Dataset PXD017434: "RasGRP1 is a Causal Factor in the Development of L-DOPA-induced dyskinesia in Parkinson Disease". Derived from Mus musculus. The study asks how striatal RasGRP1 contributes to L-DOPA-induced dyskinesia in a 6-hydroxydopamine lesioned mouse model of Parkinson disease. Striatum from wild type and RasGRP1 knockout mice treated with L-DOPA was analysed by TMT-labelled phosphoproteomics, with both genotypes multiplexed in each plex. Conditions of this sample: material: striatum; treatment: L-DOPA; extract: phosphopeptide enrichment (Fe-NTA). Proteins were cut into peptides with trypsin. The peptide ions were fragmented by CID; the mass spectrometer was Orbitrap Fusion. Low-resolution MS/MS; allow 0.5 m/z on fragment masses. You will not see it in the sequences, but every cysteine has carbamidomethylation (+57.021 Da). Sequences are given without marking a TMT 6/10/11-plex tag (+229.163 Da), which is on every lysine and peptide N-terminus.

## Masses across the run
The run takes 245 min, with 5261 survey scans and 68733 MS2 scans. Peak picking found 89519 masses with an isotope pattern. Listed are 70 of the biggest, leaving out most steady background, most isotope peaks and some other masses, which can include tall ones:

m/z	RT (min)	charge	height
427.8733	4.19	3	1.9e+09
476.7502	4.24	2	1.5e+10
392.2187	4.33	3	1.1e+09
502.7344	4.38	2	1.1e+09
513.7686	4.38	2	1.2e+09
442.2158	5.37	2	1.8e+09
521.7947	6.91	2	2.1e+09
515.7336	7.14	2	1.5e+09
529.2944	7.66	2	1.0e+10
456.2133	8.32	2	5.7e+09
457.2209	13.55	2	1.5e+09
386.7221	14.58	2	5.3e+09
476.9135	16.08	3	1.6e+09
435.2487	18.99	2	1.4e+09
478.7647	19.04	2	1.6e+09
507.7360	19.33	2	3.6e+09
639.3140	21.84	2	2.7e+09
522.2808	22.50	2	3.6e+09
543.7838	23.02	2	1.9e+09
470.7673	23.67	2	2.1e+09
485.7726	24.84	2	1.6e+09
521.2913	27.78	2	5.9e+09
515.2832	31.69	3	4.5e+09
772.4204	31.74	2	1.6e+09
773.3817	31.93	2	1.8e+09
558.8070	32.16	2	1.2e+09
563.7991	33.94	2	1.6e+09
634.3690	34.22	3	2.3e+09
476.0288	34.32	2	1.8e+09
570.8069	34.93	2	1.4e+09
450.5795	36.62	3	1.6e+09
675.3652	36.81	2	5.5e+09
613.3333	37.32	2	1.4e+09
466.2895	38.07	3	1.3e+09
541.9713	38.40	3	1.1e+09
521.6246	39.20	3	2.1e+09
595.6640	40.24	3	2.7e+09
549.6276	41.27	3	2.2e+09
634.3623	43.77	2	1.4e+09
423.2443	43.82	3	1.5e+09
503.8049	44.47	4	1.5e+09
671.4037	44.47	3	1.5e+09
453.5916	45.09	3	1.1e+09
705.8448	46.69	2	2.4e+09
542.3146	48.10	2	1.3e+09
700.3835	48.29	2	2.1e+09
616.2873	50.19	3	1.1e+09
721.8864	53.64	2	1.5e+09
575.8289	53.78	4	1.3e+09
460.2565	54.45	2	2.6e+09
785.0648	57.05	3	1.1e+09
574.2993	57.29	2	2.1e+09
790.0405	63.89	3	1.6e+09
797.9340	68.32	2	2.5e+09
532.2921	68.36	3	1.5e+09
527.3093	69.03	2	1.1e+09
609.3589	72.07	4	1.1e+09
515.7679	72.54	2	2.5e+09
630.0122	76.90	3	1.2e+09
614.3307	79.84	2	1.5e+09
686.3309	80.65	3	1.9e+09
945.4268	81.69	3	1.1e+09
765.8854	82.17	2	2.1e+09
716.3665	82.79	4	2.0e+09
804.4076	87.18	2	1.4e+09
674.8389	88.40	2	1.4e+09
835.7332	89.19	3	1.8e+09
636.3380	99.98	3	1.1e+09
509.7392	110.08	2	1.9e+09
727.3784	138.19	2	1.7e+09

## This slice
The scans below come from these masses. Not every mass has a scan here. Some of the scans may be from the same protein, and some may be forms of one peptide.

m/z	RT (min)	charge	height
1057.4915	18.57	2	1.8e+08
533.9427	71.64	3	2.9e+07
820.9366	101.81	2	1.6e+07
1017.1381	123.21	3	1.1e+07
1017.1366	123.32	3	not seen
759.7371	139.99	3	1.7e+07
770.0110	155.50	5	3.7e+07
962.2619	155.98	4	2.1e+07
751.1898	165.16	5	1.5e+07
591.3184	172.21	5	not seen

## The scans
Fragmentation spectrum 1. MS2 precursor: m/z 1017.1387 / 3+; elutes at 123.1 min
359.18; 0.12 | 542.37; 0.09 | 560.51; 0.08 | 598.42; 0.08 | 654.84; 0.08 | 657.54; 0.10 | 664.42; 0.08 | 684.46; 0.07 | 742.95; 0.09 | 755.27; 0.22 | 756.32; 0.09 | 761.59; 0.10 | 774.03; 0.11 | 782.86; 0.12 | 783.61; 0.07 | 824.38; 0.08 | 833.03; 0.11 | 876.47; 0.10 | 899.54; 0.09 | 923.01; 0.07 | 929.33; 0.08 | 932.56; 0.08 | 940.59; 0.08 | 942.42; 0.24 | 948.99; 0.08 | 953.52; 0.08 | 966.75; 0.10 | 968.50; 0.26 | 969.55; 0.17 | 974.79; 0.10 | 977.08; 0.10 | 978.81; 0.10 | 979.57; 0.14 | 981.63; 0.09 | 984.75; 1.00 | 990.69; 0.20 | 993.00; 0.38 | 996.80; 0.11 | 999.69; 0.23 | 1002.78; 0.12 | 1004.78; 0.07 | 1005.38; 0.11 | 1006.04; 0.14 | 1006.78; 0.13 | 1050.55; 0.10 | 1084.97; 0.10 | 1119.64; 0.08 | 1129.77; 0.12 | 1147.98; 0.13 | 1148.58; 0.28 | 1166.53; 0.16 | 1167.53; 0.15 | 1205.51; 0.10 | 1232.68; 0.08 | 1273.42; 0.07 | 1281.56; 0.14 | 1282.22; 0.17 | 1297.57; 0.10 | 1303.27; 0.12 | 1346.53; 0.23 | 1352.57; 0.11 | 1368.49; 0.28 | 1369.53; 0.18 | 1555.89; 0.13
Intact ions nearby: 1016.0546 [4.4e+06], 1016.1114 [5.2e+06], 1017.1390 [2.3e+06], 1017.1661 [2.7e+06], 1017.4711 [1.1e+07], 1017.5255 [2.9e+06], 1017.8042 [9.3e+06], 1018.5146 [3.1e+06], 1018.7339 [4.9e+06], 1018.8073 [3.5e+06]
Potential peptides:
- RSSDPALTGLSTS[Phospho]VSDNNFSSEEPSR | very weak
- RS[Phospho]SDPALTGLSTSVSDNNFSSEEPSR | very weak
- RSSDPALTGLS[Phospho]TSVSDNNFSSEEPSR | very weak
- RSS[Phospho]DPALTGLSTSVSDNNFSSEEPSR | very weak
Source protein: Partitioning defective 3 homolog (Pard3, Q99NH2), if the peptide is right
Peak annotations under the best match:
359.18; 0.12 y3+ | 542.37; 0.09 b3-H2O+ | 560.51; 0.08 b3+ | 598.42; 0.08 none | 654.84; 0.08 none | 657.54; 0.10 none | 664.42; 0.08 none | 684.46; 0.07 none | 742.95; 0.09 b13-H3PO4++ | 755.27; 0.22 none | 756.32; 0.09 none | 761.59; 0.10 none | 774.03; 0.11 none | 782.86; 0.12 none | 783.61; 0.07 none | 824.38; 0.08 none | 833.03; 0.11 none | 876.47; 0.10 none | 899.54; 0.09 none | 923.01; 0.07 none | 929.33; 0.08 none | 932.56; 0.08 none | 940.59; 0.08 none | 942.42; 0.24 b16++ | 948.99; 0.08 none | 953.52; 0.08 none | 966.75; 0.10 none | 968.50; 0.26 y17++ | 969.55; 0.17 none | 974.79; 0.10 none | 977.08; 0.10 none | 978.81; 0.10 none | 979.57; 0.14 none | 981.63; 0.09 none | 984.75; 1.00 prec-H3PO4+++ | 990.69; 0.20 b17-H2O++ | 993.00; 0.38 none | 996.80; 0.11 y18++ | 999.69; 0.23 b17++ | 1002.78; 0.12 none | 1004.78; 0.07 none | 1005.38; 0.11 none | 1006.04; 0.14 none | 1006.78; 0.13 none | 1050.55; 0.10 none | 1084.97; 0.10 none | 1119.64; 0.08 none | 1129.77; 0.12 none | 1147.98; 0.13 none | 1148.58; 0.28 y10-H2O+ | 1166.53; 0.16 y10+ | 1167.53; 0.15 none | 1205.51; 0.10 none | 1232.68; 0.08 b22-H3PO4++ | 1273.42; 0.07 none | 1281.56; 0.14 y11+ | 1282.22; 0.17 none | 1297.57; 0.10 b23-H3PO4++ or b11-NH3+ | 1303.27; 0.12 none | 1346.53; 0.23 b23++ | 1352.57; 0.11 none | 1368.49; 0.28 y12+ | 1369.53; 0.18 y12+ 13C | 1555.89; 0.13 none

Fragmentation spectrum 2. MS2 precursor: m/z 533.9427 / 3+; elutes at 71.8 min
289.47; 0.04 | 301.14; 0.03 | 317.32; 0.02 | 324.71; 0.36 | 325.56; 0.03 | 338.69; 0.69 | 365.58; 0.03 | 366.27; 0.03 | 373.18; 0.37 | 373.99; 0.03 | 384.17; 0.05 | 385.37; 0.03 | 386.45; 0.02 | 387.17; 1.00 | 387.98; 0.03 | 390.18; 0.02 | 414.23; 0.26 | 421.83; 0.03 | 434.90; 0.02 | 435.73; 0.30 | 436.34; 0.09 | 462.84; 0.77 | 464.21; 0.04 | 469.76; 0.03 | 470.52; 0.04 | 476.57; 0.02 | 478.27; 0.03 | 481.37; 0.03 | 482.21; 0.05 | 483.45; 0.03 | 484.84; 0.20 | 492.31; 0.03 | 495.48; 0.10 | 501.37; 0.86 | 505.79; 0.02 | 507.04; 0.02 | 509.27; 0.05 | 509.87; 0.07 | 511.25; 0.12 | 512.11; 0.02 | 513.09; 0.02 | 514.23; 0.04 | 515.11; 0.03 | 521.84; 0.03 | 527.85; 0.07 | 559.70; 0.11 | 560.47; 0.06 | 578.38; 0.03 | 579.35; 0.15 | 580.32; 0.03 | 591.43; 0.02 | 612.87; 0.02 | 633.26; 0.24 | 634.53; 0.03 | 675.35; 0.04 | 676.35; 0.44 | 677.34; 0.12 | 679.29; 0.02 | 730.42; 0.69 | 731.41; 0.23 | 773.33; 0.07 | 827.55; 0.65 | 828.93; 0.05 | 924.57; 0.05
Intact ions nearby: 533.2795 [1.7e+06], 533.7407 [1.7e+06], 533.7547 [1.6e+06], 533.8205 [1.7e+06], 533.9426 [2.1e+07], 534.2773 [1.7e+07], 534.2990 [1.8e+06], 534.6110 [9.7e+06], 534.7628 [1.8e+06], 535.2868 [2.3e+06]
Potential peptides:
- AT[Phospho]PPPPPPPTYR | very strong
Source protein: SH3-containing GRB2-like protein 3-interacting protein 1 (Sgip1, Q8VD37)
Peak annotations:
289.47; 0.04 none | 301.14; 0.03 b1+ | 317.32; 0.02 none | 324.71; 0.36 none | 325.56; 0.03 none | 338.69; 0.69 none | 365.58; 0.03 none | 366.27; 0.03 none | 373.18; 0.37 none | 373.99; 0.03 none | 384.17; 0.05 b2-H3PO4+ | 385.37; 0.03 none | 386.45; 0.02 none | 387.17; 1.00 b6-H3PO4++ or b5++ | 387.98; 0.03 none | 390.18; 0.02 none | 414.23; 0.26 y7++ | 421.83; 0.03 none | 434.90; 0.02 none | 435.73; 0.30 b6++ | 436.34; 0.09 none | 462.84; 0.77 y8++ | 464.21; 0.04 b2-H2O+ | 469.76; 0.03 none | 470.52; 0.04 none | 476.57; 0.02 none | 478.27; 0.03 none | 481.37; 0.03 b3-H3PO4+ | 482.21; 0.05 b2+ | 483.45; 0.03 none | 484.84; 0.20 none | 492.31; 0.03 none | 495.48; 0.10 none | 501.37; 0.86 prec-H3PO4+++ | 505.79; 0.02 none | 507.04; 0.02 none | 509.27; 0.05 none | 509.87; 0.07 none | 511.25; 0.12 y9++ | 512.11; 0.02 none | 513.09; 0.02 none | 514.23; 0.04 none | 515.11; 0.03 none | 521.84; 0.03 none | 527.85; 0.07 none | 559.70; 0.11 y10++ | 560.47; 0.06 none | 578.38; 0.03 b4-H3PO4+ | 579.35; 0.15 b3+ | 580.32; 0.03 b3+ 13C | 591.43; 0.02 none | 612.87; 0.02 none | 633.26; 0.24 y5+ | 634.53; 0.03 none | 675.35; 0.04 b5-H3PO4+ | 676.35; 0.44 b4+ | 677.34; 0.12 b4+ 13C | 679.29; 0.02 none | 730.42; 0.69 y6+ | 731.41; 0.23 y6+ 13C | 773.33; 0.07 b5+ | 827.55; 0.65 y7+ | 828.93; 0.05 none | 924.57; 0.05 y8+

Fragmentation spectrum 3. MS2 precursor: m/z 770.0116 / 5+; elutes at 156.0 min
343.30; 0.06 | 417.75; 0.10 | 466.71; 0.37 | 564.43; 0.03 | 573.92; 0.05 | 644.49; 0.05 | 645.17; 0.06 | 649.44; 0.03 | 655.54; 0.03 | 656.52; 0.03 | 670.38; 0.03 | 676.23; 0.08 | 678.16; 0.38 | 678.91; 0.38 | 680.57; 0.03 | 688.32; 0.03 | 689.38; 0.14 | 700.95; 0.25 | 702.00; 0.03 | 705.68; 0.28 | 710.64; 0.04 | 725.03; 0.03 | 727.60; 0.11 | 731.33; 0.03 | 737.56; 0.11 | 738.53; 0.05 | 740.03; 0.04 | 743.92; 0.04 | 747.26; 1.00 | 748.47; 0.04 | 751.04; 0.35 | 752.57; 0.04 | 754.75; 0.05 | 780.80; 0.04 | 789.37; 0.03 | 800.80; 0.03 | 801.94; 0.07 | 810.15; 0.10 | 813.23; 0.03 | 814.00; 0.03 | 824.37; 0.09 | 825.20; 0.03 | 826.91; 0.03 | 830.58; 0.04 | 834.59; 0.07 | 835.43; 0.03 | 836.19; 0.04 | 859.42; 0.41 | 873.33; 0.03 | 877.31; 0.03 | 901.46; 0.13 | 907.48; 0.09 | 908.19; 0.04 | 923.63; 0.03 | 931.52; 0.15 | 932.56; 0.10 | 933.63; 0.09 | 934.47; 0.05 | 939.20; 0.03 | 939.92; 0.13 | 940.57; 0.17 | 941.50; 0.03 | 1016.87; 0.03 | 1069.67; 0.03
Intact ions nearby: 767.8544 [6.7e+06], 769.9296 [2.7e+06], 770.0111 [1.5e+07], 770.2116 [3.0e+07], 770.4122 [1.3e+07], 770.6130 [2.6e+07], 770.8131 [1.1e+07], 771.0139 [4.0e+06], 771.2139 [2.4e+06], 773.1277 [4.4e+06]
Potential peptides:
- LPPGKPGVGDVSRPFS[Phospho]PPIHSSS[Phospho]PPPIAPLAR | weak
- LPPGKPGVGDVSRPFS[Phospho]PPIHS[Phospho]SSPPPIAPLAR | very weak
- LPPGKPGVGDVSRPFS[Phospho]PPIHSS[Phospho]SPPPIAPLAR | very weak
- LPPGKPGVGDVS[Phospho]RPFSPPIHSSS[Phospho]PPPIAPLAR | very weak
Source protein: SH3-containing GRB2-like protein 3-interacting protein 1 (Sgip1, Q8VD37), if the peptide is right
Peak annotations under the best match:
343.30; 0.06 b1+ | 417.75; 0.10 y8++ | 466.71; 0.37 y9++ | 564.43; 0.03 none | 573.92; 0.05 none | 644.49; 0.05 none | 645.17; 0.06 none | 649.44; 0.03 none | 655.54; 0.03 none | 656.52; 0.03 y13-H3PO4++ | 670.38; 0.03 none | 676.23; 0.08 none | 678.16; 0.38 none | 678.91; 0.38 none | 680.57; 0.03 none | 688.32; 0.03 none | 689.38; 0.14 b10++ | 700.95; 0.25 none | 702.00; 0.03 none | 705.68; 0.28 y13++ | 710.64; 0.04 none | 725.03; 0.03 none | 727.60; 0.11 none | 731.33; 0.03 none | 737.56; 0.11 y7+ | 738.53; 0.05 none | 740.03; 0.04 none | 743.92; 0.04 none | 747.26; 1.00 none | 748.47; 0.04 none | 751.04; 0.35 none | 752.57; 0.04 none | 754.75; 0.05 none | 780.80; 0.04 none | 789.37; 0.03 none | 800.80; 0.03 none | 801.94; 0.07 none | 810.15; 0.10 y16-H3PO4++ | 813.23; 0.03 none | 814.00; 0.03 none | 824.37; 0.09 y22+++ | 825.20; 0.03 none | 826.91; 0.03 none | 830.58; 0.04 none | 834.59; 0.07 y8+ | 835.43; 0.03 y8+ 13C | 836.19; 0.04 none | 859.42; 0.41 y16++ | 873.33; 0.03 none | 877.31; 0.03 none | 901.46; 0.13 none | 907.48; 0.09 none | 908.19; 0.04 none | 923.63; 0.03 none | 931.52; 0.15 y9+ | 932.56; 0.10 y9+ 13C | 933.63; 0.09 none | 934.47; 0.05 none | 939.20; 0.03 none | 939.92; 0.13 none | 940.57; 0.17 none | 941.50; 0.03 none | 1016.87; 0.03 b16-H3PO4++ | 1069.67; 0.03 none

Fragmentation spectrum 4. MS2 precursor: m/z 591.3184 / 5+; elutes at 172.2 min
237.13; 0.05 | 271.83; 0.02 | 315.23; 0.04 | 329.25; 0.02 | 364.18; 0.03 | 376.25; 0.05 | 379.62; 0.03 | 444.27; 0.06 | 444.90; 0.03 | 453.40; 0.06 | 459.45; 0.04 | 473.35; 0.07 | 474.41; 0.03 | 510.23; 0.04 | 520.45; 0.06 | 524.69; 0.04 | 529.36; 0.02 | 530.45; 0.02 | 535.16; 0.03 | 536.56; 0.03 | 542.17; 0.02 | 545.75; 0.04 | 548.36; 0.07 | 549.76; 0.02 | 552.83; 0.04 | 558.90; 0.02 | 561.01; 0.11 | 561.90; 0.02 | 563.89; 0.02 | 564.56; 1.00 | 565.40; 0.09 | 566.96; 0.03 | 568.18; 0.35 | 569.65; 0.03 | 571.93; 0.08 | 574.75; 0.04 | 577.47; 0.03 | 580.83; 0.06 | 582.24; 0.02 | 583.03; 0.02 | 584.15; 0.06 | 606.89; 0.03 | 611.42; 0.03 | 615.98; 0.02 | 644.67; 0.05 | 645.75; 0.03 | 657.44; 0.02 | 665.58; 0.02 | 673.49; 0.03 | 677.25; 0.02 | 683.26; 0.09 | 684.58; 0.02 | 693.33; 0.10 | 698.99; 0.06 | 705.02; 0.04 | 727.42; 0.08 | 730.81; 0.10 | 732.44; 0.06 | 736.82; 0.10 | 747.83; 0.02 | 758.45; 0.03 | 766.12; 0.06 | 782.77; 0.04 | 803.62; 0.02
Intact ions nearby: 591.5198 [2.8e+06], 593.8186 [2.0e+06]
Potential peptides:
- VAEQTFIKDDYLETLSS[Phospho]PK via the M+1 peak | strong
- VAEQTFIKDDYLETLS[Phospho]SPK via the M+1 peak | very weak
Source protein: SH3-containing GRB2-like protein 3-interacting protein 1 (Sgip1, Q8VD37)
Peak annotations under the best match:
237.13; 0.05 none | 271.83; 0.02 none | 315.23; 0.04 none | 329.25; 0.02 b1+ | 364.18; 0.03 none | 376.25; 0.05 y1+ | 379.62; 0.03 none | 444.27; 0.06 none | 444.90; 0.03 none | 453.40; 0.06 none | 459.45; 0.04 none | 473.35; 0.07 y2+ | 474.41; 0.03 none | 510.23; 0.04 none | 520.45; 0.06 none | 524.69; 0.04 none | 529.36; 0.02 b3+ | 530.45; 0.02 none | 535.16; 0.03 none | 536.56; 0.03 none | 542.17; 0.02 none | 545.75; 0.04 none | 548.36; 0.07 none | 549.76; 0.02 none | 552.83; 0.04 none | 558.90; 0.02 none | 561.01; 0.11 none | 561.90; 0.02 none | 563.89; 0.02 none | 564.56; 1.00 none | 565.40; 0.09 none | 566.96; 0.03 none | 568.18; 0.35 none | 569.65; 0.03 none | 571.93; 0.08 prec-H3PO4^5 | 574.75; 0.04 none | 577.47; 0.03 none | 580.83; 0.06 none | 582.24; 0.02 none | 583.03; 0.02 none | 584.15; 0.06 none | 606.89; 0.03 none | 611.42; 0.03 none | 615.98; 0.02 none | 644.67; 0.05 none | 645.75; 0.03 none | 657.44; 0.02 b4+ | 665.58; 0.02 none | 673.49; 0.03 none | 677.25; 0.02 none | 683.26; 0.09 y13+++ | 684.58; 0.02 none | 693.33; 0.10 none | 698.99; 0.06 none | 705.02; 0.04 none | 727.42; 0.08 y4+ | 730.81; 0.10 none | 732.44; 0.06 none | 736.82; 0.10 b9-H2O++ | 747.83; 0.02 none | 758.45; 0.03 b5+ | 766.12; 0.06 none | 782.77; 0.04 none | 803.62; 0.02 none

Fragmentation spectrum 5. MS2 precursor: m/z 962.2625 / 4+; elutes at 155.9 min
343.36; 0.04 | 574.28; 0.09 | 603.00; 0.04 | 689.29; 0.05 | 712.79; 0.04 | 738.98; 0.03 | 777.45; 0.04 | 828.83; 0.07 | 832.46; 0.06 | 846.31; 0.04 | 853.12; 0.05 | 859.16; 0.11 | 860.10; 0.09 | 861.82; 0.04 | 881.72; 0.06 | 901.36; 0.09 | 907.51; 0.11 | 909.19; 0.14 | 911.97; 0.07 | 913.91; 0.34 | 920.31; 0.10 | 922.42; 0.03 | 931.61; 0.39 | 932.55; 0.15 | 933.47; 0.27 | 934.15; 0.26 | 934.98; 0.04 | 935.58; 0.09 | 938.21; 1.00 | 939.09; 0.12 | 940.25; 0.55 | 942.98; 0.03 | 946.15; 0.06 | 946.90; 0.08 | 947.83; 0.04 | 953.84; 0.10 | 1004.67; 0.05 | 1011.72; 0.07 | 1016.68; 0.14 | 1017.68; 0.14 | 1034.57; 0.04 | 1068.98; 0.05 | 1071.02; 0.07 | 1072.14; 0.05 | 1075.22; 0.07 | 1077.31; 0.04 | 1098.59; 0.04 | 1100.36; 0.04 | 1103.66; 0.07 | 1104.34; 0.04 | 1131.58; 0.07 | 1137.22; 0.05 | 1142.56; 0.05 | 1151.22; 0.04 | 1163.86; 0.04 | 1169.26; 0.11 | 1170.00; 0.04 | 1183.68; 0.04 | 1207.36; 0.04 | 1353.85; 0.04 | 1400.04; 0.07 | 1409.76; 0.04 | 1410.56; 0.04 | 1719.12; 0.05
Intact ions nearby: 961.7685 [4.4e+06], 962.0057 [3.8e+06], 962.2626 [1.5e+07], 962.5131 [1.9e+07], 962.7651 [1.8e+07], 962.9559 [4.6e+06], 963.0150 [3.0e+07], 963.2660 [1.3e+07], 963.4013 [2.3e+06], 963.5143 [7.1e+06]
Potential peptides:
- LPPGKPGVGDVSRPFS[Phospho]PPIHSSS[Phospho]PPPIAPLAR | moderate
- LPPGKPGVGDVSRPFS[Phospho]PPIHS[Phospho]SSPPPIAPLAR | very weak
Source protein: SH3-containing GRB2-like protein 3-interacting protein 1 (Sgip1, Q8VD37), if the peptide is right
Peak annotations under the best match:
343.36; 0.04 b1+ | 574.28; 0.09 none | 603.00; 0.04 b8++ | 689.29; 0.05 none | 712.79; 0.04 none | 738.98; 0.03 none | 777.45; 0.04 none | 828.83; 0.07 none | 832.46; 0.06 none | 846.31; 0.04 none | 853.12; 0.05 none | 859.16; 0.11 y16++ | 860.10; 0.09 none | 861.82; 0.04 none | 881.72; 0.06 none | 901.36; 0.09 none | 907.51; 0.11 none | 909.19; 0.14 none | 911.97; 0.07 none | 913.91; 0.34 none | 920.31; 0.10 none | 922.42; 0.03 none | 931.61; 0.39 y9+ | 932.55; 0.15 y9+ 13C | 933.47; 0.27 none | 934.15; 0.26 none | 934.98; 0.04 none | 935.58; 0.09 none | 938.21; 1.00 prec-H3PO4++++ | 939.09; 0.12 none | 940.25; 0.55 b23-H3PO4+++ | 942.98; 0.03 none | 946.15; 0.06 none | 946.90; 0.08 none | 947.83; 0.04 none | 953.84; 0.10 none | 1004.67; 0.05 none | 1011.72; 0.07 none | 1016.68; 0.14 none | 1017.68; 0.14 none | 1034.57; 0.04 none | 1068.98; 0.05 none | 1071.02; 0.07 none | 1072.14; 0.05 none | 1075.22; 0.07 none | 1077.31; 0.04 none | 1098.59; 0.04 y10+ | 1100.36; 0.04 none | 1103.66; 0.07 none | 1104.34; 0.04 none | 1131.58; 0.07 none | 1137.22; 0.05 y21-H3PO4++ | 1142.56; 0.05 y20++ | 1151.22; 0.04 none | 1163.86; 0.04 none | 1169.26; 0.11 none | 1170.00; 0.04 none | 1183.68; 0.04 none | 1207.36; 0.04 none | 1353.85; 0.04 none | 1400.04; 0.07 none | 1409.76; 0.04 y13+ | 1410.56; 0.04 none | 1719.12; 0.05 b13+

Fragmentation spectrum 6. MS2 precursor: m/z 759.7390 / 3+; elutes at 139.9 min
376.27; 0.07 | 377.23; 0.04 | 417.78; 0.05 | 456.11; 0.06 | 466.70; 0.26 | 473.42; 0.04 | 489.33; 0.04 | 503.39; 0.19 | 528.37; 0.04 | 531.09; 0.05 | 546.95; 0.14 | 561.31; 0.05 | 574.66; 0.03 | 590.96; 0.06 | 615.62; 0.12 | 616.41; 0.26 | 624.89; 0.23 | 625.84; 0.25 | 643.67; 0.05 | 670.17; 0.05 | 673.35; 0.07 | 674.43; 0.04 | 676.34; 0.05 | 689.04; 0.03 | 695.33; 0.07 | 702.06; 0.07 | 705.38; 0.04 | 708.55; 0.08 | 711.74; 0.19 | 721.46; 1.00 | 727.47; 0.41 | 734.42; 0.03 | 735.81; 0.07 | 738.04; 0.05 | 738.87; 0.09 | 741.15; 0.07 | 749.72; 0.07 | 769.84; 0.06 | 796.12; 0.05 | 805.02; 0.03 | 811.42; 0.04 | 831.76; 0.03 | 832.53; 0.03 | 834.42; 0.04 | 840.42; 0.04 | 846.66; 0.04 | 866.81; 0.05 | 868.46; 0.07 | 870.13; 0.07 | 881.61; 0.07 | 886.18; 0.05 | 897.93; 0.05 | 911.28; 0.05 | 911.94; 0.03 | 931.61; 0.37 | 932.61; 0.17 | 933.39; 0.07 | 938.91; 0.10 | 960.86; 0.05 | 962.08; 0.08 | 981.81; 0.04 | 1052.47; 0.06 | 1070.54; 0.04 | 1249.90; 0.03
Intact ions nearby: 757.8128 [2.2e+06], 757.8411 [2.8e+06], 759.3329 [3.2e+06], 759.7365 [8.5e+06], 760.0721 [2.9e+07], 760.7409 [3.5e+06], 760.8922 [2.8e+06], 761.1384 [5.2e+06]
Potential peptides:
- PFSPPIHSSS[Phospho]PPPIAPLAR | strong
- PFSPPIHSS[Phospho]SPPPIAPLAR | very weak
Source protein: SH3-containing GRB2-like protein 3-interacting protein 1 (Sgip1, Q8VD37)
Peak annotations under the best match:
376.27; 0.07 none | 377.23; 0.04 none | 417.78; 0.05 none | 456.11; 0.06 none | 466.70; 0.26 y9++ | 473.42; 0.04 none | 489.33; 0.04 none | 503.39; 0.19 b7++ | 528.37; 0.04 none | 531.09; 0.05 none | 546.95; 0.14 b8++ | 561.31; 0.05 b3+ | 574.66; 0.03 none | 590.96; 0.06 none | 615.62; 0.12 none | 616.41; 0.26 none | 624.89; 0.23 b10-H3PO4++ | 625.84; 0.25 none | 643.67; 0.05 none | 670.17; 0.05 none | 673.35; 0.07 b11-H3PO4++ | 674.43; 0.04 none | 676.34; 0.05 none | 689.04; 0.03 none | 695.33; 0.07 none | 702.06; 0.07 none | 705.38; 0.04 y13++ | 708.55; 0.08 none | 711.74; 0.19 none | 721.46; 1.00 none | 727.47; 0.41 prec-H3PO4+++ | 734.42; 0.03 none | 735.81; 0.07 none | 738.04; 0.05 none | 738.87; 0.09 none | 741.15; 0.07 none | 749.72; 0.07 none | 769.84; 0.06 none | 796.12; 0.05 none | 805.02; 0.03 none | 811.42; 0.04 none | 831.76; 0.03 none | 832.53; 0.03 none | 834.42; 0.04 y8+ | 840.42; 0.04 none | 846.66; 0.04 none | 866.81; 0.05 none | 868.46; 0.07 b6+ | 870.13; 0.07 none | 881.61; 0.07 none | 886.18; 0.05 none | 897.93; 0.05 none | 911.28; 0.05 none | 911.94; 0.03 none | 931.61; 0.37 y9+ | 932.61; 0.17 y9+ 13C | 933.39; 0.07 none | 938.91; 0.10 none | 960.86; 0.05 none | 962.08; 0.08 none | 981.81; 0.04 none | 1052.47; 0.06 none | 1070.54; 0.04 none | 1249.90; 0.03 none

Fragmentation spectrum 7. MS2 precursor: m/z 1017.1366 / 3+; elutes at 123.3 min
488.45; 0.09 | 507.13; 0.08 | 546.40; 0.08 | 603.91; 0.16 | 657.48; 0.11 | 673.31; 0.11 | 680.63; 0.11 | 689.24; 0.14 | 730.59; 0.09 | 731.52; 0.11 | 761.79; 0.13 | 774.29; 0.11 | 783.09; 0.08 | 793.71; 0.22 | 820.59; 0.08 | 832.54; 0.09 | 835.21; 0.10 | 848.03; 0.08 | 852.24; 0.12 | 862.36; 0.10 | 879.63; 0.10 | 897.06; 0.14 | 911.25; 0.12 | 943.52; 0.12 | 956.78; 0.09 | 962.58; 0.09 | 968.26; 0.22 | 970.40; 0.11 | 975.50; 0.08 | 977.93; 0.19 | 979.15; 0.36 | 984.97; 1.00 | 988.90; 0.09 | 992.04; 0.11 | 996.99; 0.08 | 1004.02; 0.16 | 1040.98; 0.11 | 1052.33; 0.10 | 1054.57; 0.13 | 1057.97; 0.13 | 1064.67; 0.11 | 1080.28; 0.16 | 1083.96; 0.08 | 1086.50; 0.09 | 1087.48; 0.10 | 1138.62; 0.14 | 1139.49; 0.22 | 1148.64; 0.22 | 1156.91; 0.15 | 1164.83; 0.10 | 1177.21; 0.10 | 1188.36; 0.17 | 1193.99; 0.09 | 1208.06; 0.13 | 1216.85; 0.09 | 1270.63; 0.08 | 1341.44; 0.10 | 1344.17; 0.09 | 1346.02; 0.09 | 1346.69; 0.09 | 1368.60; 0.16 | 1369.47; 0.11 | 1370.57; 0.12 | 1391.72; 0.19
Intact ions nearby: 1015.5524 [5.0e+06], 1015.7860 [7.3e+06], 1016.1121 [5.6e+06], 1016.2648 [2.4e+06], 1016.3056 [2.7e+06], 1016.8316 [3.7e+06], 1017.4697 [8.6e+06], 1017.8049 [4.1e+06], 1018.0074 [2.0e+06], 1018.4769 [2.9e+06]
Potential peptides:
- RSSDPALTGLSTSVSDNNFSS[Phospho]EEPSR | very weak
- RSSDPALTGLSTSVSDNNFS[Phospho]SEEPSR | very weak
- RSSDPALTGLS[Phospho]TSVSDNNFSSEEPSR | very weak
- RSSDPALTGLSTS[Phospho]VSDNNFSSEEPSR | very weak
Source protein: Partitioning defective 3 homolog (Pard3, Q99NH2), if the peptide is right
Peak annotations under the best match:
488.45; 0.09 none | 507.13; 0.08 none | 546.40; 0.08 none | 603.91; 0.16 none | 657.48; 0.11 none | 673.31; 0.11 none | 680.63; 0.11 none | 689.24; 0.14 none | 730.59; 0.09 none | 731.52; 0.11 none | 761.79; 0.13 none | 774.29; 0.11 y13++ | 783.09; 0.08 none | 793.71; 0.22 none | 820.59; 0.08 none | 832.54; 0.09 none | 835.21; 0.10 none | 848.03; 0.08 none | 852.24; 0.12 none | 862.36; 0.10 none | 879.63; 0.10 none | 897.06; 0.14 none | 911.25; 0.12 none | 943.52; 0.12 none | 956.78; 0.09 none | 962.58; 0.09 none | 968.26; 0.22 none | 970.40; 0.11 none | 975.50; 0.08 none | 977.93; 0.19 none | 979.15; 0.36 none | 984.97; 1.00 prec-H3PO4+++ | 988.90; 0.09 none | 992.04; 0.11 none | 996.99; 0.08 y18++ | 1004.02; 0.16 none | 1040.98; 0.11 none | 1052.33; 0.10 none | 1054.57; 0.13 none | 1057.97; 0.13 none | 1064.67; 0.11 none | 1080.28; 0.16 none | 1083.96; 0.08 none | 1086.50; 0.09 none | 1087.48; 0.10 none | 1138.62; 0.14 none | 1139.49; 0.22 none | 1148.64; 0.22 y10-H3PO4+ | 1156.91; 0.15 none | 1164.83; 0.10 none | 1177.21; 0.10 none | 1188.36; 0.17 y22++ | 1193.99; 0.09 none | 1208.06; 0.13 none | 1216.85; 0.09 none | 1270.63; 0.08 none | 1341.44; 0.10 none | 1344.17; 0.09 none | 1346.02; 0.09 b23++ or b24-H3PO4++ | 1346.69; 0.09 none | 1368.60; 0.16 none | 1369.47; 0.11 none | 1370.57; 0.12 none | 1391.72; 0.19 none

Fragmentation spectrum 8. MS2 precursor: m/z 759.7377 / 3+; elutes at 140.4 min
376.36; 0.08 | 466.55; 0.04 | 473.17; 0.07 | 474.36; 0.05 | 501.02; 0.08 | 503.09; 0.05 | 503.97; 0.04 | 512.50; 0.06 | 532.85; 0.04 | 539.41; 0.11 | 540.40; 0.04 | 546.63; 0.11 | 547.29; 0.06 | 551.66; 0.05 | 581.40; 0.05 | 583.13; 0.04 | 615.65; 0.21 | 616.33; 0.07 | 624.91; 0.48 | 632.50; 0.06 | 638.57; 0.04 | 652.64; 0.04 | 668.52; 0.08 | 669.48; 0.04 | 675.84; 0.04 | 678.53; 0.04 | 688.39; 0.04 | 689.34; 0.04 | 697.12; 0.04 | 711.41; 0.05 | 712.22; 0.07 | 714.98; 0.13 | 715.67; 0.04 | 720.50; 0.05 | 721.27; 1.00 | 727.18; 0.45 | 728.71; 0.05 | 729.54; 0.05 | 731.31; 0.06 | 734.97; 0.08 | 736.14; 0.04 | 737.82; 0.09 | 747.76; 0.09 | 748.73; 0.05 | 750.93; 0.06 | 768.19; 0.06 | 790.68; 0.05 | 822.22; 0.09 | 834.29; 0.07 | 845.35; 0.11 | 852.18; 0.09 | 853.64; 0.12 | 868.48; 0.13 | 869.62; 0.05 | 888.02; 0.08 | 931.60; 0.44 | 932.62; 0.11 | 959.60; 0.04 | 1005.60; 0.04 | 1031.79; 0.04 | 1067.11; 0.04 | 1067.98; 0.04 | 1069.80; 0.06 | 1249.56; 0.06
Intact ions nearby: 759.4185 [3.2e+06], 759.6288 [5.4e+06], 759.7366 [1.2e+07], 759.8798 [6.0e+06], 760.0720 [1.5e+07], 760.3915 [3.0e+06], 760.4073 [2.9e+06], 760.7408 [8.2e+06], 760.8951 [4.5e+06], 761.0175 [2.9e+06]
Potential peptides:
- PFSPPIHSSS[Phospho]PPPIAPLAR | weak
- PFSPPIHSS[Phospho]SPPPIAPLAR | very weak
- PFSPPIHS[Phospho]SSPPPIAPLAR | very weak
Source protein: SH3-containing GRB2-like protein 3-interacting protein 1 (Sgip1, Q8VD37)
Peak annotations under the best match:
376.36; 0.08 none | 466.55; 0.04 none | 473.17; 0.07 none | 474.36; 0.05 none | 501.02; 0.08 y10-H3PO4++ | 503.09; 0.05 none | 503.97; 0.04 none | 512.50; 0.06 none | 532.85; 0.04 none | 539.41; 0.11 none | 540.40; 0.04 none | 546.63; 0.11 none | 547.29; 0.06 none | 551.66; 0.05 none | 581.40; 0.05 none | 583.13; 0.04 none | 615.65; 0.21 none | 616.33; 0.07 none | 624.91; 0.48 b10-H3PO4++ | 632.50; 0.06 none | 638.57; 0.04 none | 652.64; 0.04 none | 668.52; 0.08 none | 669.48; 0.04 none | 675.84; 0.04 none | 678.53; 0.04 none | 688.39; 0.04 none | 689.34; 0.04 none | 697.12; 0.04 none | 711.41; 0.05 none | 712.22; 0.07 none | 714.98; 0.13 none | 715.67; 0.04 none | 720.50; 0.05 none | 721.27; 1.00 none | 727.18; 0.45 prec-H3PO4+++ | 728.71; 0.05 none | 729.54; 0.05 none | 731.31; 0.06 none | 734.97; 0.08 none | 736.14; 0.04 none | 737.82; 0.09 none | 747.76; 0.09 none | 748.73; 0.05 none | 750.93; 0.06 none | 768.19; 0.06 none | 790.68; 0.05 none | 822.22; 0.09 none | 834.29; 0.07 none | 845.35; 0.11 none | 852.18; 0.09 none | 853.64; 0.12 y17-H3PO4++ | 868.48; 0.13 b6+ | 869.62; 0.05 b6+ 13C | 888.02; 0.08 none | 931.60; 0.44 y9+ | 932.62; 0.11 y9+ 13C | 959.60; 0.04 none | 1005.60; 0.04 b7+ | 1031.79; 0.04 none | 1067.11; 0.04 none | 1067.98; 0.04 none | 1069.80; 0.06 none | 1249.56; 0.06 none

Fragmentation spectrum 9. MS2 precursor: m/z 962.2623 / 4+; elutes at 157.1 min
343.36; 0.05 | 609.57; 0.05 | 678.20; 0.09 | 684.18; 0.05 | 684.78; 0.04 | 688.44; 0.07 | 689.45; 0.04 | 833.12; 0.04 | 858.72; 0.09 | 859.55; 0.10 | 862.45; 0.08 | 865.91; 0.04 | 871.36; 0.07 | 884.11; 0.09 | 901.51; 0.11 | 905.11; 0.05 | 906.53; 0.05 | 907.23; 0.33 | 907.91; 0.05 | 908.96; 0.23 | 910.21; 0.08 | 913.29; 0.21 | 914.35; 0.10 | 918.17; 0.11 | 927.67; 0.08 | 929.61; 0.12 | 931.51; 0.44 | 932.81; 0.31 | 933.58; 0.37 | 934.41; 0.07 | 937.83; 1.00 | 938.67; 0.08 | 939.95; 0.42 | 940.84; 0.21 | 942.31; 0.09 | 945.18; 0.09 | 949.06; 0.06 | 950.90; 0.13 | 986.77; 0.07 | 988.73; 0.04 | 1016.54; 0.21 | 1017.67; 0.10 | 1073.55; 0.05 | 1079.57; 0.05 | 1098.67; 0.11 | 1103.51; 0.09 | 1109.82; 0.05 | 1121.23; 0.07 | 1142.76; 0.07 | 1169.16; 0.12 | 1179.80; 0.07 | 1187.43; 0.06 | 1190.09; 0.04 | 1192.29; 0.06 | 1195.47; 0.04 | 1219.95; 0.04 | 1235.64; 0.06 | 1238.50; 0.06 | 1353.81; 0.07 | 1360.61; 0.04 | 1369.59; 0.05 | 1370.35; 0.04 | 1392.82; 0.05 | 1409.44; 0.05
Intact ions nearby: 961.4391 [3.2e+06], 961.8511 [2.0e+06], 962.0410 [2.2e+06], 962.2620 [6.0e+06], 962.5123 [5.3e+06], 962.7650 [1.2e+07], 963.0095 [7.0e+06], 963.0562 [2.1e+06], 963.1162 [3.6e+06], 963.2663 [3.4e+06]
Potential peptides:
- LPPGKPGVGDVSRPFS[Phospho]PPIHSSS[Phospho]PPPIAPLAR | moderate
- LPPGKPGVGDVSRPFS[Phospho]PPIHS[Phospho]SSPPPIAPLAR | very weak
- LPPGKPGVGDVSRPFS[Phospho]PPIHSS[Phospho]SPPPIAPLAR | very weak
Source protein: SH3-containing GRB2-like protein 3-interacting protein 1 (Sgip1, Q8VD37), if the peptide is right
Peak annotations under the best match:
343.36; 0.05 b1+ | 609.57; 0.05 none | 678.20; 0.09 none | 684.18; 0.05 none | 684.78; 0.04 none | 688.44; 0.07 none | 689.45; 0.04 none | 833.12; 0.04 none | 858.72; 0.09 y16++ or b20+++ | 859.55; 0.10 none | 862.45; 0.08 y23+++ | 865.91; 0.04 none | 871.36; 0.07 none | 884.11; 0.09 none | 901.51; 0.11 none | 905.11; 0.05 none | 906.53; 0.05 none | 907.23; 0.33 none | 907.91; 0.05 none | 908.96; 0.23 none | 910.21; 0.08 none | 913.29; 0.21 none | 914.35; 0.10 none | 918.17; 0.11 none | 927.67; 0.08 y26-H2O+++ | 929.61; 0.12 none | 931.51; 0.44 y9+ | 932.81; 0.31 none | 933.58; 0.37 none | 934.41; 0.07 none | 937.83; 1.00 prec-H3PO4++++ | 938.67; 0.08 none | 939.95; 0.42 b23-H3PO4+++ | 940.84; 0.21 none | 942.31; 0.09 y17++ | 945.18; 0.09 none | 949.06; 0.06 none | 950.90; 0.13 none | 986.77; 0.07 none | 988.73; 0.04 none | 1016.54; 0.21 none | 1017.67; 0.10 none | 1073.55; 0.05 none | 1079.57; 0.05 none | 1098.67; 0.11 y10+ | 1103.51; 0.09 none | 1109.82; 0.05 none | 1121.23; 0.07 none | 1142.76; 0.07 y20++ | 1169.16; 0.12 none | 1179.80; 0.07 none | 1187.43; 0.06 none | 1190.09; 0.04 none | 1192.29; 0.06 none | 1195.47; 0.04 none | 1219.95; 0.04 none | 1235.64; 0.06 y22++ | 1238.50; 0.06 none | 1353.81; 0.07 none | 1360.61; 0.04 none | 1369.59; 0.05 none | 1370.35; 0.04 none | 1392.82; 0.05 none | 1409.44; 0.05 b23-H3PO4++

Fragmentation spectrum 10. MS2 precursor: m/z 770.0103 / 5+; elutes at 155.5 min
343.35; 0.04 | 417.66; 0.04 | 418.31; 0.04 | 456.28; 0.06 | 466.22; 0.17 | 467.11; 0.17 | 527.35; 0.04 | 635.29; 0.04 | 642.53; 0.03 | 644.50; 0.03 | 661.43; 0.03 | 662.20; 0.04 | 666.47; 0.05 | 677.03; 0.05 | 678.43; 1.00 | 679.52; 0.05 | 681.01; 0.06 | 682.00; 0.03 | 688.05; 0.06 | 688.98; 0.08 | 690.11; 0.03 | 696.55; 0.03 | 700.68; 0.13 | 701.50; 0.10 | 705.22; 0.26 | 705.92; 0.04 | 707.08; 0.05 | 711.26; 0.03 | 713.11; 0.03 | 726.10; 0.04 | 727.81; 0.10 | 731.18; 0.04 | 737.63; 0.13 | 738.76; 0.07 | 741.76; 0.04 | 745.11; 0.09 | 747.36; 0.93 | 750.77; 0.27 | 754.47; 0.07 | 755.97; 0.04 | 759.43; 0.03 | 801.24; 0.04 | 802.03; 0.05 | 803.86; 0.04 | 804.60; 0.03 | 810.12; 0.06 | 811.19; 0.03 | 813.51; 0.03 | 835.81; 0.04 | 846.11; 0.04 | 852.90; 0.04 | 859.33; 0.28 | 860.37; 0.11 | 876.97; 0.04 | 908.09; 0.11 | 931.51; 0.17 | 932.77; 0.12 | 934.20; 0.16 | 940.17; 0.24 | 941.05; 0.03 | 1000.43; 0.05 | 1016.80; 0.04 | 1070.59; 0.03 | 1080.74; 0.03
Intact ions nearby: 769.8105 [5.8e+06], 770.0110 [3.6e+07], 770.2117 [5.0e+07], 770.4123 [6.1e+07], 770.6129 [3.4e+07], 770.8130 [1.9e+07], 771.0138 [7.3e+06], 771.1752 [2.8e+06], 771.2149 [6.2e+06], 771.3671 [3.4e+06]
Potential peptides:
- LPPGKPGVGDVSRPFS[Phospho]PPIHSSS[Phospho]PPPIAPLAR | weak
- LPPGKPGVGDVSRPFSPPIHS[Phospho]SS[Phospho]PPPIAPLAR | very weak
- LPPGKPGVGDVSRPFS[Phospho]PPIHS[Phospho]SSPPPIAPLAR | very weak
- LPPGKPGVGDVSRPFSPPIHSS[Phospho]S[Phospho]PPPIAPLAR | very weak
Source protein: SH3-containing GRB2-like protein 3-interacting protein 1 (Sgip1, Q8VD37), if the peptide is right
Peak annotations under the best match:
343.35; 0.04 b1+ | 417.66; 0.04 none | 418.31; 0.04 none | 456.28; 0.06 y4+ | 466.22; 0.17 y9++ | 467.11; 0.17 none | 527.35; 0.04 y5+ | 635.29; 0.04 none | 642.53; 0.03 none | 644.50; 0.03 none | 661.43; 0.03 none | 662.20; 0.04 none | 666.47; 0.05 none | 677.03; 0.05 none | 678.43; 1.00 b16-H3PO4+++ | 679.52; 0.05 none | 681.01; 0.06 none | 682.00; 0.03 none | 688.05; 0.06 none | 688.98; 0.08 b10++ | 690.11; 0.03 none | 696.55; 0.03 none | 700.68; 0.13 none | 701.50; 0.10 none | 705.22; 0.26 none | 705.92; 0.04 none | 707.08; 0.05 none | 711.26; 0.03 none | 713.11; 0.03 none | 726.10; 0.04 none | 727.81; 0.10 none | 731.18; 0.04 none | 737.63; 0.13 y7+ | 738.76; 0.07 y7+ 13C | 741.76; 0.04 none | 745.11; 0.09 none | 747.36; 0.93 none | 750.77; 0.27 prec-H3PO4^5 | 754.47; 0.07 none | 755.97; 0.04 none | 759.43; 0.03 none | 801.24; 0.04 none | 802.03; 0.05 none | 803.86; 0.04 none | 804.60; 0.03 none | 810.12; 0.06 none | 811.19; 0.03 none | 813.51; 0.03 none | 835.81; 0.04 none | 846.11; 0.04 none | 852.90; 0.04 none | 859.33; 0.28 y16++ | 860.37; 0.11 none | 876.97; 0.04 none | 908.09; 0.11 none | 931.51; 0.17 y9+ | 932.77; 0.12 none | 934.20; 0.16 none | 940.17; 0.24 b23-H3PO4+++ | 941.05; 0.03 none | 1000.43; 0.05 none | 1016.80; 0.04 b16-H3PO4++ | 1070.59; 0.03 none | 1080.74; 0.03 none

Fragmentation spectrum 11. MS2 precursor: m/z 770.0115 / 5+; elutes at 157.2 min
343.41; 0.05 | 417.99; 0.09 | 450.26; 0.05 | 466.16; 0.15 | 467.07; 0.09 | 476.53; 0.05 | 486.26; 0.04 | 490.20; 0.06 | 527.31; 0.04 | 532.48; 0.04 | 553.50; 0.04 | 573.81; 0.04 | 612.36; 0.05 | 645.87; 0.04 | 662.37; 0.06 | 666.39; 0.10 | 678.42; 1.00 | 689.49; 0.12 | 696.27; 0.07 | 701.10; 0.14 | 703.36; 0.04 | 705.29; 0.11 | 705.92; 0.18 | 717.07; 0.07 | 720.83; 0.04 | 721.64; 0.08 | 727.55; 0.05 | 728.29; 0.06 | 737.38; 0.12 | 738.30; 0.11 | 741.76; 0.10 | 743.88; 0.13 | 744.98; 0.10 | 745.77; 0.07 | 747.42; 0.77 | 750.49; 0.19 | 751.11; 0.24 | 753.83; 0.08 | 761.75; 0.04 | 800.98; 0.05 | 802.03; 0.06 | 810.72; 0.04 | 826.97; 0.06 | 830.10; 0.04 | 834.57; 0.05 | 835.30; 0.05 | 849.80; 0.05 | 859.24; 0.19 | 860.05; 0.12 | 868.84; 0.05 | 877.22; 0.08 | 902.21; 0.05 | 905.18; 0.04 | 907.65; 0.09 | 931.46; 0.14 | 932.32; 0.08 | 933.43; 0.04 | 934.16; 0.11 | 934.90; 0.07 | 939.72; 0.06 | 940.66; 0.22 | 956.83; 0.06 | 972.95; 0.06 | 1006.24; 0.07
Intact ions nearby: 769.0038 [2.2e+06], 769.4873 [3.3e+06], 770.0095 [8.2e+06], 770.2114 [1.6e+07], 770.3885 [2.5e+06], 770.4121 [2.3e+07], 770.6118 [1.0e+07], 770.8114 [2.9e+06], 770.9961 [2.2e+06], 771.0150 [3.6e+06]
Potential peptides:
- LPPGKPGVGDVSRPFS[Phospho]PPIHSSS[Phospho]PPPIAPLAR | weak
- LPPGKPGVGDVSRPFSPPIHS[Phospho]SS[Phospho]PPPIAPLAR | very weak
- LPPGKPGVGDVSRPFSPPIHSS[Phospho]S[Phospho]PPPIAPLAR | very weak
- LPPGKPGVGDVSRPFS[Phospho]PPIHS[Phospho]SSPPPIAPLAR | very weak
Source protein: SH3-containing GRB2-like protein 3-interacting protein 1 (Sgip1, Q8VD37), if the peptide is right
Peak annotations under the best match:
343.41; 0.05 none | 417.99; 0.09 y8++ | 450.26; 0.05 none | 466.16; 0.15 none | 467.07; 0.09 none | 476.53; 0.05 none | 486.26; 0.04 none | 490.20; 0.06 none | 527.31; 0.04 y5+ | 532.48; 0.04 none | 553.50; 0.04 none | 573.81; 0.04 none | 612.36; 0.05 none | 645.87; 0.04 none | 662.37; 0.06 none | 666.39; 0.10 none | 678.42; 1.00 b16-H3PO4+++ | 689.49; 0.12 none | 696.27; 0.07 none | 701.10; 0.14 none | 703.36; 0.04 none | 705.29; 0.11 none | 705.92; 0.18 none | 717.07; 0.07 none | 720.83; 0.04 none | 721.64; 0.08 none | 727.55; 0.05 none | 728.29; 0.06 none | 737.38; 0.12 y7+ | 738.30; 0.11 none | 741.76; 0.10 none | 743.88; 0.13 none | 744.98; 0.10 none | 745.77; 0.07 none | 747.42; 0.77 none | 750.49; 0.19 prec-H3PO4^5 | 751.11; 0.24 none | 753.83; 0.08 none | 761.75; 0.04 none | 800.98; 0.05 none | 802.03; 0.06 none | 810.72; 0.04 none | 826.97; 0.06 none | 830.10; 0.04 none | 834.57; 0.05 y8+ | 835.30; 0.05 none | 849.80; 0.05 none | 859.24; 0.19 y16++ | 860.05; 0.12 none | 868.84; 0.05 none | 877.22; 0.08 none | 902.21; 0.05 none | 905.18; 0.04 none | 907.65; 0.09 none | 931.46; 0.14 y9+ | 932.32; 0.08 y9+ 13C | 933.43; 0.04 none | 934.16; 0.11 none | 934.90; 0.07 none | 939.72; 0.06 none | 940.66; 0.22 none | 956.83; 0.06 none | 972.95; 0.06 none | 1006.24; 0.07 none

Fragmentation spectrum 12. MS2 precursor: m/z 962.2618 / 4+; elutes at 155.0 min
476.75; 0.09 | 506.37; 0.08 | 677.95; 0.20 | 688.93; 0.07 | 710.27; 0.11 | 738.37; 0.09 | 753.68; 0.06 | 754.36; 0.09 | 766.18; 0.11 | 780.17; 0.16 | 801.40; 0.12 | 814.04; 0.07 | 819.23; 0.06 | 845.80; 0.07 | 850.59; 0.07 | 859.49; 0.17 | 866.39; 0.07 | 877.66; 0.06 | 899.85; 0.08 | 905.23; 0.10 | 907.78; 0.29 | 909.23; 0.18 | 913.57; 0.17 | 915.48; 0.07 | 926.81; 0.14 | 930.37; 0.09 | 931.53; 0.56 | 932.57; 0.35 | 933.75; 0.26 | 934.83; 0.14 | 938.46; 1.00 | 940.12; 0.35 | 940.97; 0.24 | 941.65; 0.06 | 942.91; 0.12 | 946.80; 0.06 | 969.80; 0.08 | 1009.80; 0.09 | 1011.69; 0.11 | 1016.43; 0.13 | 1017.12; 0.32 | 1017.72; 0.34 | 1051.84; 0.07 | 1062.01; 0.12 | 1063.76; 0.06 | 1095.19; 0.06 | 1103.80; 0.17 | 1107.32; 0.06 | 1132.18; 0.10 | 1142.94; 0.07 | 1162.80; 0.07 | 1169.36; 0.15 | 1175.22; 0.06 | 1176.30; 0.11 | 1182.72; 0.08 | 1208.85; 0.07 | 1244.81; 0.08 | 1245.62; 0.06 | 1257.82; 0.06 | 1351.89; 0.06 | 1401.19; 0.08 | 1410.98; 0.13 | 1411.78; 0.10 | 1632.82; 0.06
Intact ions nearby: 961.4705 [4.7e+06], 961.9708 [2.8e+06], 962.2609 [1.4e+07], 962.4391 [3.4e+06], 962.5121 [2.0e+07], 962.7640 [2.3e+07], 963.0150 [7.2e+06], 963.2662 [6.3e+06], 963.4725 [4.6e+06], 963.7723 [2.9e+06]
Potential peptides:
- LPPGKPGVGDVS[Phospho]RPFSPPIHSSS[Phospho]PPPIAPLAR | very weak
- LPPGKPGVGDVSRPFS[Phospho]PPIHSSS[Phospho]PPPIAPLAR | very weak
- LPPGKPGVGDVSRPFSPPIHS[Phospho]SS[Phospho]PPPIAPLAR | very weak
- LPPGKPGVGDVSRPFSPPIHSS[Phospho]S[Phospho]PPPIAPLAR | very weak
Source protein: SH3-containing GRB2-like protein 3-interacting protein 1 (Sgip1, Q8VD37), if the peptide is right
Peak annotations under the best match:
476.75; 0.09 b5++ | 506.37; 0.08 none | 677.95; 0.20 none | 688.93; 0.07 b10++ | 710.27; 0.11 none | 738.37; 0.09 b11++ | 753.68; 0.06 none | 754.36; 0.09 none | 766.18; 0.11 none | 780.17; 0.16 none | 801.40; 0.12 none | 814.04; 0.07 none | 819.23; 0.06 none | 845.80; 0.07 none | 850.59; 0.07 none | 859.49; 0.17 none | 866.39; 0.07 none | 877.66; 0.06 none | 899.85; 0.08 none | 905.23; 0.10 none | 907.78; 0.29 none | 909.23; 0.18 none | 913.57; 0.17 y9-H2O+ | 915.48; 0.07 none | 926.81; 0.14 none | 930.37; 0.09 none | 931.53; 0.56 y9+ | 932.57; 0.35 y9+ 13C | 933.75; 0.26 none | 934.83; 0.14 none | 938.46; 1.00 none | 940.12; 0.35 b23-H3PO4+++ | 940.97; 0.24 none | 941.65; 0.06 none | 942.91; 0.12 none | 946.80; 0.06 none | 969.80; 0.08 none | 1009.80; 0.09 none | 1011.69; 0.11 none | 1016.43; 0.13 none | 1017.12; 0.32 none | 1017.72; 0.34 none | 1051.84; 0.07 none | 1062.01; 0.12 none | 1063.76; 0.06 none | 1095.19; 0.06 none | 1103.80; 0.17 none | 1107.32; 0.06 none | 1132.18; 0.10 none | 1142.94; 0.07 none | 1162.80; 0.07 none | 1169.36; 0.15 none | 1175.22; 0.06 none | 1176.30; 0.11 none | 1182.72; 0.08 none | 1208.85; 0.07 none | 1244.81; 0.08 none | 1245.62; 0.06 none | 1257.82; 0.06 none | 1351.89; 0.06 none | 1401.19; 0.08 none | 1410.98; 0.13 none | 1411.78; 0.10 none | 1632.82; 0.06 none

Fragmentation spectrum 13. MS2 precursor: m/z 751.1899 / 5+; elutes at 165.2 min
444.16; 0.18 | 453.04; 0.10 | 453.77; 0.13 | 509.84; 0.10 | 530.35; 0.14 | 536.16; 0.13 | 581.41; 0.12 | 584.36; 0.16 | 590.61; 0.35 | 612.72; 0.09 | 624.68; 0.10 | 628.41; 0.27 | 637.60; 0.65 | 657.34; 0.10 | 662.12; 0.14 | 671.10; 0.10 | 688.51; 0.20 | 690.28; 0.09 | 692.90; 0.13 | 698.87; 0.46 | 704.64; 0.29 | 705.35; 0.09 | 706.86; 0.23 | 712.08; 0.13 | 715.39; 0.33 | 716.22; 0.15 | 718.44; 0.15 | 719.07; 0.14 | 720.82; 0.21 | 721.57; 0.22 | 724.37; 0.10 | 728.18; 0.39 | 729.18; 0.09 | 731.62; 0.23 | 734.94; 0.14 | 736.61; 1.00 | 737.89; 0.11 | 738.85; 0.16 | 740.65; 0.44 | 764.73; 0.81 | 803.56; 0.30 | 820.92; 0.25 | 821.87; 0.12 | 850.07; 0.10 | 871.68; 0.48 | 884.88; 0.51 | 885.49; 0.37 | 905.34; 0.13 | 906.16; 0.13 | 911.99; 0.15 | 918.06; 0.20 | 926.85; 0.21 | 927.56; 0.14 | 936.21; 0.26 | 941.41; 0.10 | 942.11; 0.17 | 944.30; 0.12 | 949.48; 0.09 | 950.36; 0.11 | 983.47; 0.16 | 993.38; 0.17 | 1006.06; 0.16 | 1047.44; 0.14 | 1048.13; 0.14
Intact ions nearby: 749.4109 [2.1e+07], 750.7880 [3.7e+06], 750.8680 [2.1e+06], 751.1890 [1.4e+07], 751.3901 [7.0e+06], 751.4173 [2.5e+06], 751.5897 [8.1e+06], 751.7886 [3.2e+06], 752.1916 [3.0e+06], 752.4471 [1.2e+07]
Potential peptides:
- VAEQTFIKDDYLETLSS[Phospho]PKECGLGQR | strong
- VAEQTFIKDDYLETLS[Phospho]SPKECGLGQR | very weak
Source protein: SH3-containing GRB2-like protein 3-interacting protein 1 (Sgip1, Q8VD37)
Peak annotations under the best match:
444.16; 0.18 none | 453.04; 0.10 none | 453.77; 0.13 none | 509.84; 0.10 none | 530.35; 0.14 y5+ | 536.16; 0.13 none | 581.41; 0.12 none | 584.36; 0.16 none | 590.61; 0.35 none | 612.72; 0.09 none | 624.68; 0.10 none | 628.41; 0.27 none | 637.60; 0.65 y9++ | 657.34; 0.10 b4+ | 662.12; 0.14 none | 671.10; 0.10 none | 688.51; 0.20 b8++ | 690.28; 0.09 y6+ | 692.90; 0.13 none | 698.87; 0.46 none | 704.64; 0.29 none | 705.35; 0.09 none | 706.86; 0.23 none | 712.08; 0.13 none | 715.39; 0.33 y11-H3PO4++ | 716.22; 0.15 none | 718.44; 0.15 none | 719.07; 0.14 none | 720.82; 0.21 none | 721.57; 0.22 none | 724.37; 0.10 none | 728.18; 0.39 none | 729.18; 0.09 none | 731.62; 0.23 none | 734.94; 0.14 none | 736.61; 1.00 none | 737.89; 0.11 none | 738.85; 0.16 none | 740.65; 0.44 none | 764.73; 0.81 none | 803.56; 0.30 b10++ | 820.92; 0.25 none | 821.87; 0.12 none | 850.07; 0.10 none | 871.68; 0.48 y13++ | 884.88; 0.51 b11++ | 885.49; 0.37 none | 905.34; 0.13 none | 906.16; 0.13 none | 911.99; 0.15 none | 918.06; 0.20 none | 926.85; 0.21 none | 927.56; 0.14 none | 936.21; 0.26 y14++ | 941.41; 0.10 none | 942.11; 0.17 none | 944.30; 0.12 none | 949.48; 0.09 none | 950.36; 0.11 none | 983.47; 0.16 none | 993.38; 0.17 none | 1006.06; 0.16 b13++ | 1047.44; 0.14 none | 1048.13; 0.14 none

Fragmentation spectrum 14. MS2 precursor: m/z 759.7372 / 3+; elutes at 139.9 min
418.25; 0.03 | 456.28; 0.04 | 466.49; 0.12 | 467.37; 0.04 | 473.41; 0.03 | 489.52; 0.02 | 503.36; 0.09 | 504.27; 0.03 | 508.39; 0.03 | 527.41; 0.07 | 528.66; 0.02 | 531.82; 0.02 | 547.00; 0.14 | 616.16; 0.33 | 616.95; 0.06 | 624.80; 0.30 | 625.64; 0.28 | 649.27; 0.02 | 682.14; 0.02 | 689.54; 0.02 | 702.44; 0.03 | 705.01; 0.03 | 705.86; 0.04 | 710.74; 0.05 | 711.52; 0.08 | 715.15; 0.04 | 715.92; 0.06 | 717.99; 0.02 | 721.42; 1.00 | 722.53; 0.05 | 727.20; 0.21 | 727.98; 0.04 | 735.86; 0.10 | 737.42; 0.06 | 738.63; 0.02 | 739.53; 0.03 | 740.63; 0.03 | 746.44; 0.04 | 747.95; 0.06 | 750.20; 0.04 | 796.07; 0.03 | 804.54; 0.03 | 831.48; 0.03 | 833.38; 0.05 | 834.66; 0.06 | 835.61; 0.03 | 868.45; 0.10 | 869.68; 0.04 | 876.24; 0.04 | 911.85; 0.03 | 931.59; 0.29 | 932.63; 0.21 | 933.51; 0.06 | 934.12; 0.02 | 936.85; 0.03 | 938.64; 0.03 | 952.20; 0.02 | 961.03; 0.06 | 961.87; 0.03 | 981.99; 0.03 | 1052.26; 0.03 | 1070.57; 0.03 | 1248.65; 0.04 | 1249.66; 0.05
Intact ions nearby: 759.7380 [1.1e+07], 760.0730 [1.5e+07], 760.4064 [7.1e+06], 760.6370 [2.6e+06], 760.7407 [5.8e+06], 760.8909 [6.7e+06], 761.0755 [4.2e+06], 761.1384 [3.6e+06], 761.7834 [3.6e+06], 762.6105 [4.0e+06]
Same precursor as scan 6 and at about the same time. Shared peaks include that scan's b6+, b7++, b8++, y8+, y9+ and y9++.
Potential peptides:
- PFSPPIHSSS[Phospho]PPPIAPLAR | strong
- PFSPPIHSS[Phospho]SPPPIAPLAR | very weak
Source protein: SH3-containing GRB2-like protein 3-interacting protein 1 (Sgip1, Q8VD37)
Peak annotations under the best match:
418.25; 0.03 none | 456.28; 0.04 none | 466.49; 0.12 y9++ | 467.37; 0.04 none | 473.41; 0.03 none | 489.52; 0.02 none | 503.36; 0.09 b7++ | 504.27; 0.03 none | 508.39; 0.03 none | 527.41; 0.07 y5+ | 528.66; 0.02 none | 531.82; 0.02 none | 547.00; 0.14 b8++ | 616.16; 0.33 none | 616.95; 0.06 none | 624.80; 0.30 b10-H3PO4++ | 625.64; 0.28 none | 649.27; 0.02 none | 682.14; 0.02 none | 689.54; 0.02 none | 702.44; 0.03 none | 705.01; 0.03 none | 705.86; 0.04 none | 710.74; 0.05 none | 711.52; 0.08 none | 715.15; 0.04 none | 715.92; 0.06 none | 717.99; 0.02 none | 721.42; 1.00 none | 722.53; 0.05 none | 727.20; 0.21 prec-H3PO4+++ | 727.98; 0.04 none | 735.86; 0.10 none | 737.42; 0.06 none | 738.63; 0.02 none | 739.53; 0.03 none | 740.63; 0.03 none | 746.44; 0.04 none | 747.95; 0.06 none | 750.20; 0.04 none | 796.07; 0.03 none | 804.54; 0.03 none | 831.48; 0.03 none | 833.38; 0.05 none | 834.66; 0.06 y8+ | 835.61; 0.03 y8+ 13C | 868.45; 0.10 b6+ | 869.68; 0.04 none | 876.24; 0.04 none | 911.85; 0.03 none | 931.59; 0.29 y9+ | 932.63; 0.21 y9+ 13C | 933.51; 0.06 none | 934.12; 0.02 none | 936.85; 0.03 none | 938.64; 0.03 none | 952.20; 0.02 none | 961.03; 0.06 none | 961.87; 0.03 none | 981.99; 0.03 none | 1052.26; 0.03 b18++ | 1070.57; 0.03 none | 1248.65; 0.04 b10-H3PO4+ | 1249.66; 0.05 none

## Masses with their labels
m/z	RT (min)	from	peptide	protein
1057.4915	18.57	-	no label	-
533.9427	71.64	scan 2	AT[Phospho]PPPPPPPTYR	Sgip1
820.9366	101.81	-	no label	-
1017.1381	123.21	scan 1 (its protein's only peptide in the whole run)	RSSDPALTGLSTS[Phospho]VSDNNFSSEEPSR (only a guess)	Pard3, if the peptide is right (rests on one peptide)
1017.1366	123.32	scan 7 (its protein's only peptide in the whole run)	RSSDPALTGLSTSVSDNNFSS[Phospho]EEPSR (only a guess)	Pard3, if the peptide is right (rests on one peptide)
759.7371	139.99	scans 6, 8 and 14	PFSPPIHSSS[Phospho]PPPIAPLAR (site uncertain)	Sgip1
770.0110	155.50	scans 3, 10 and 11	LPPGKPGVGDVSRPFS[Phospho]PPIHSSS[Phospho]PPPIAPLAR (only a guess)	Sgip1, if the peptide is right
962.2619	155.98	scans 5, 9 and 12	LPPGKPGVGDVSRPFS[Phospho]PPIHSSS[Phospho]PPPIAPLAR (uncertain)	Sgip1, if the peptide is right
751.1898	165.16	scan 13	VAEQTFIKDDYLETLSS[Phospho]PKECGLGQR (site uncertain)	Sgip1
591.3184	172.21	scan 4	VAEQTFIKDDYLETLSS[Phospho]PK via the M+1 peak (site uncertain)	Sgip1

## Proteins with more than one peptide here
- Scans 2, 4, 6, 8, 13 and 14: 4 peptides of SH3-containing GRB2-like protein 3-interacting protein 1 (Sgip1, Q8VD37). These scans cover residues 382-419 and 482-500 of its 806 residues. Scans 3, 5, 9, 10, 11 and 12 may belong here too.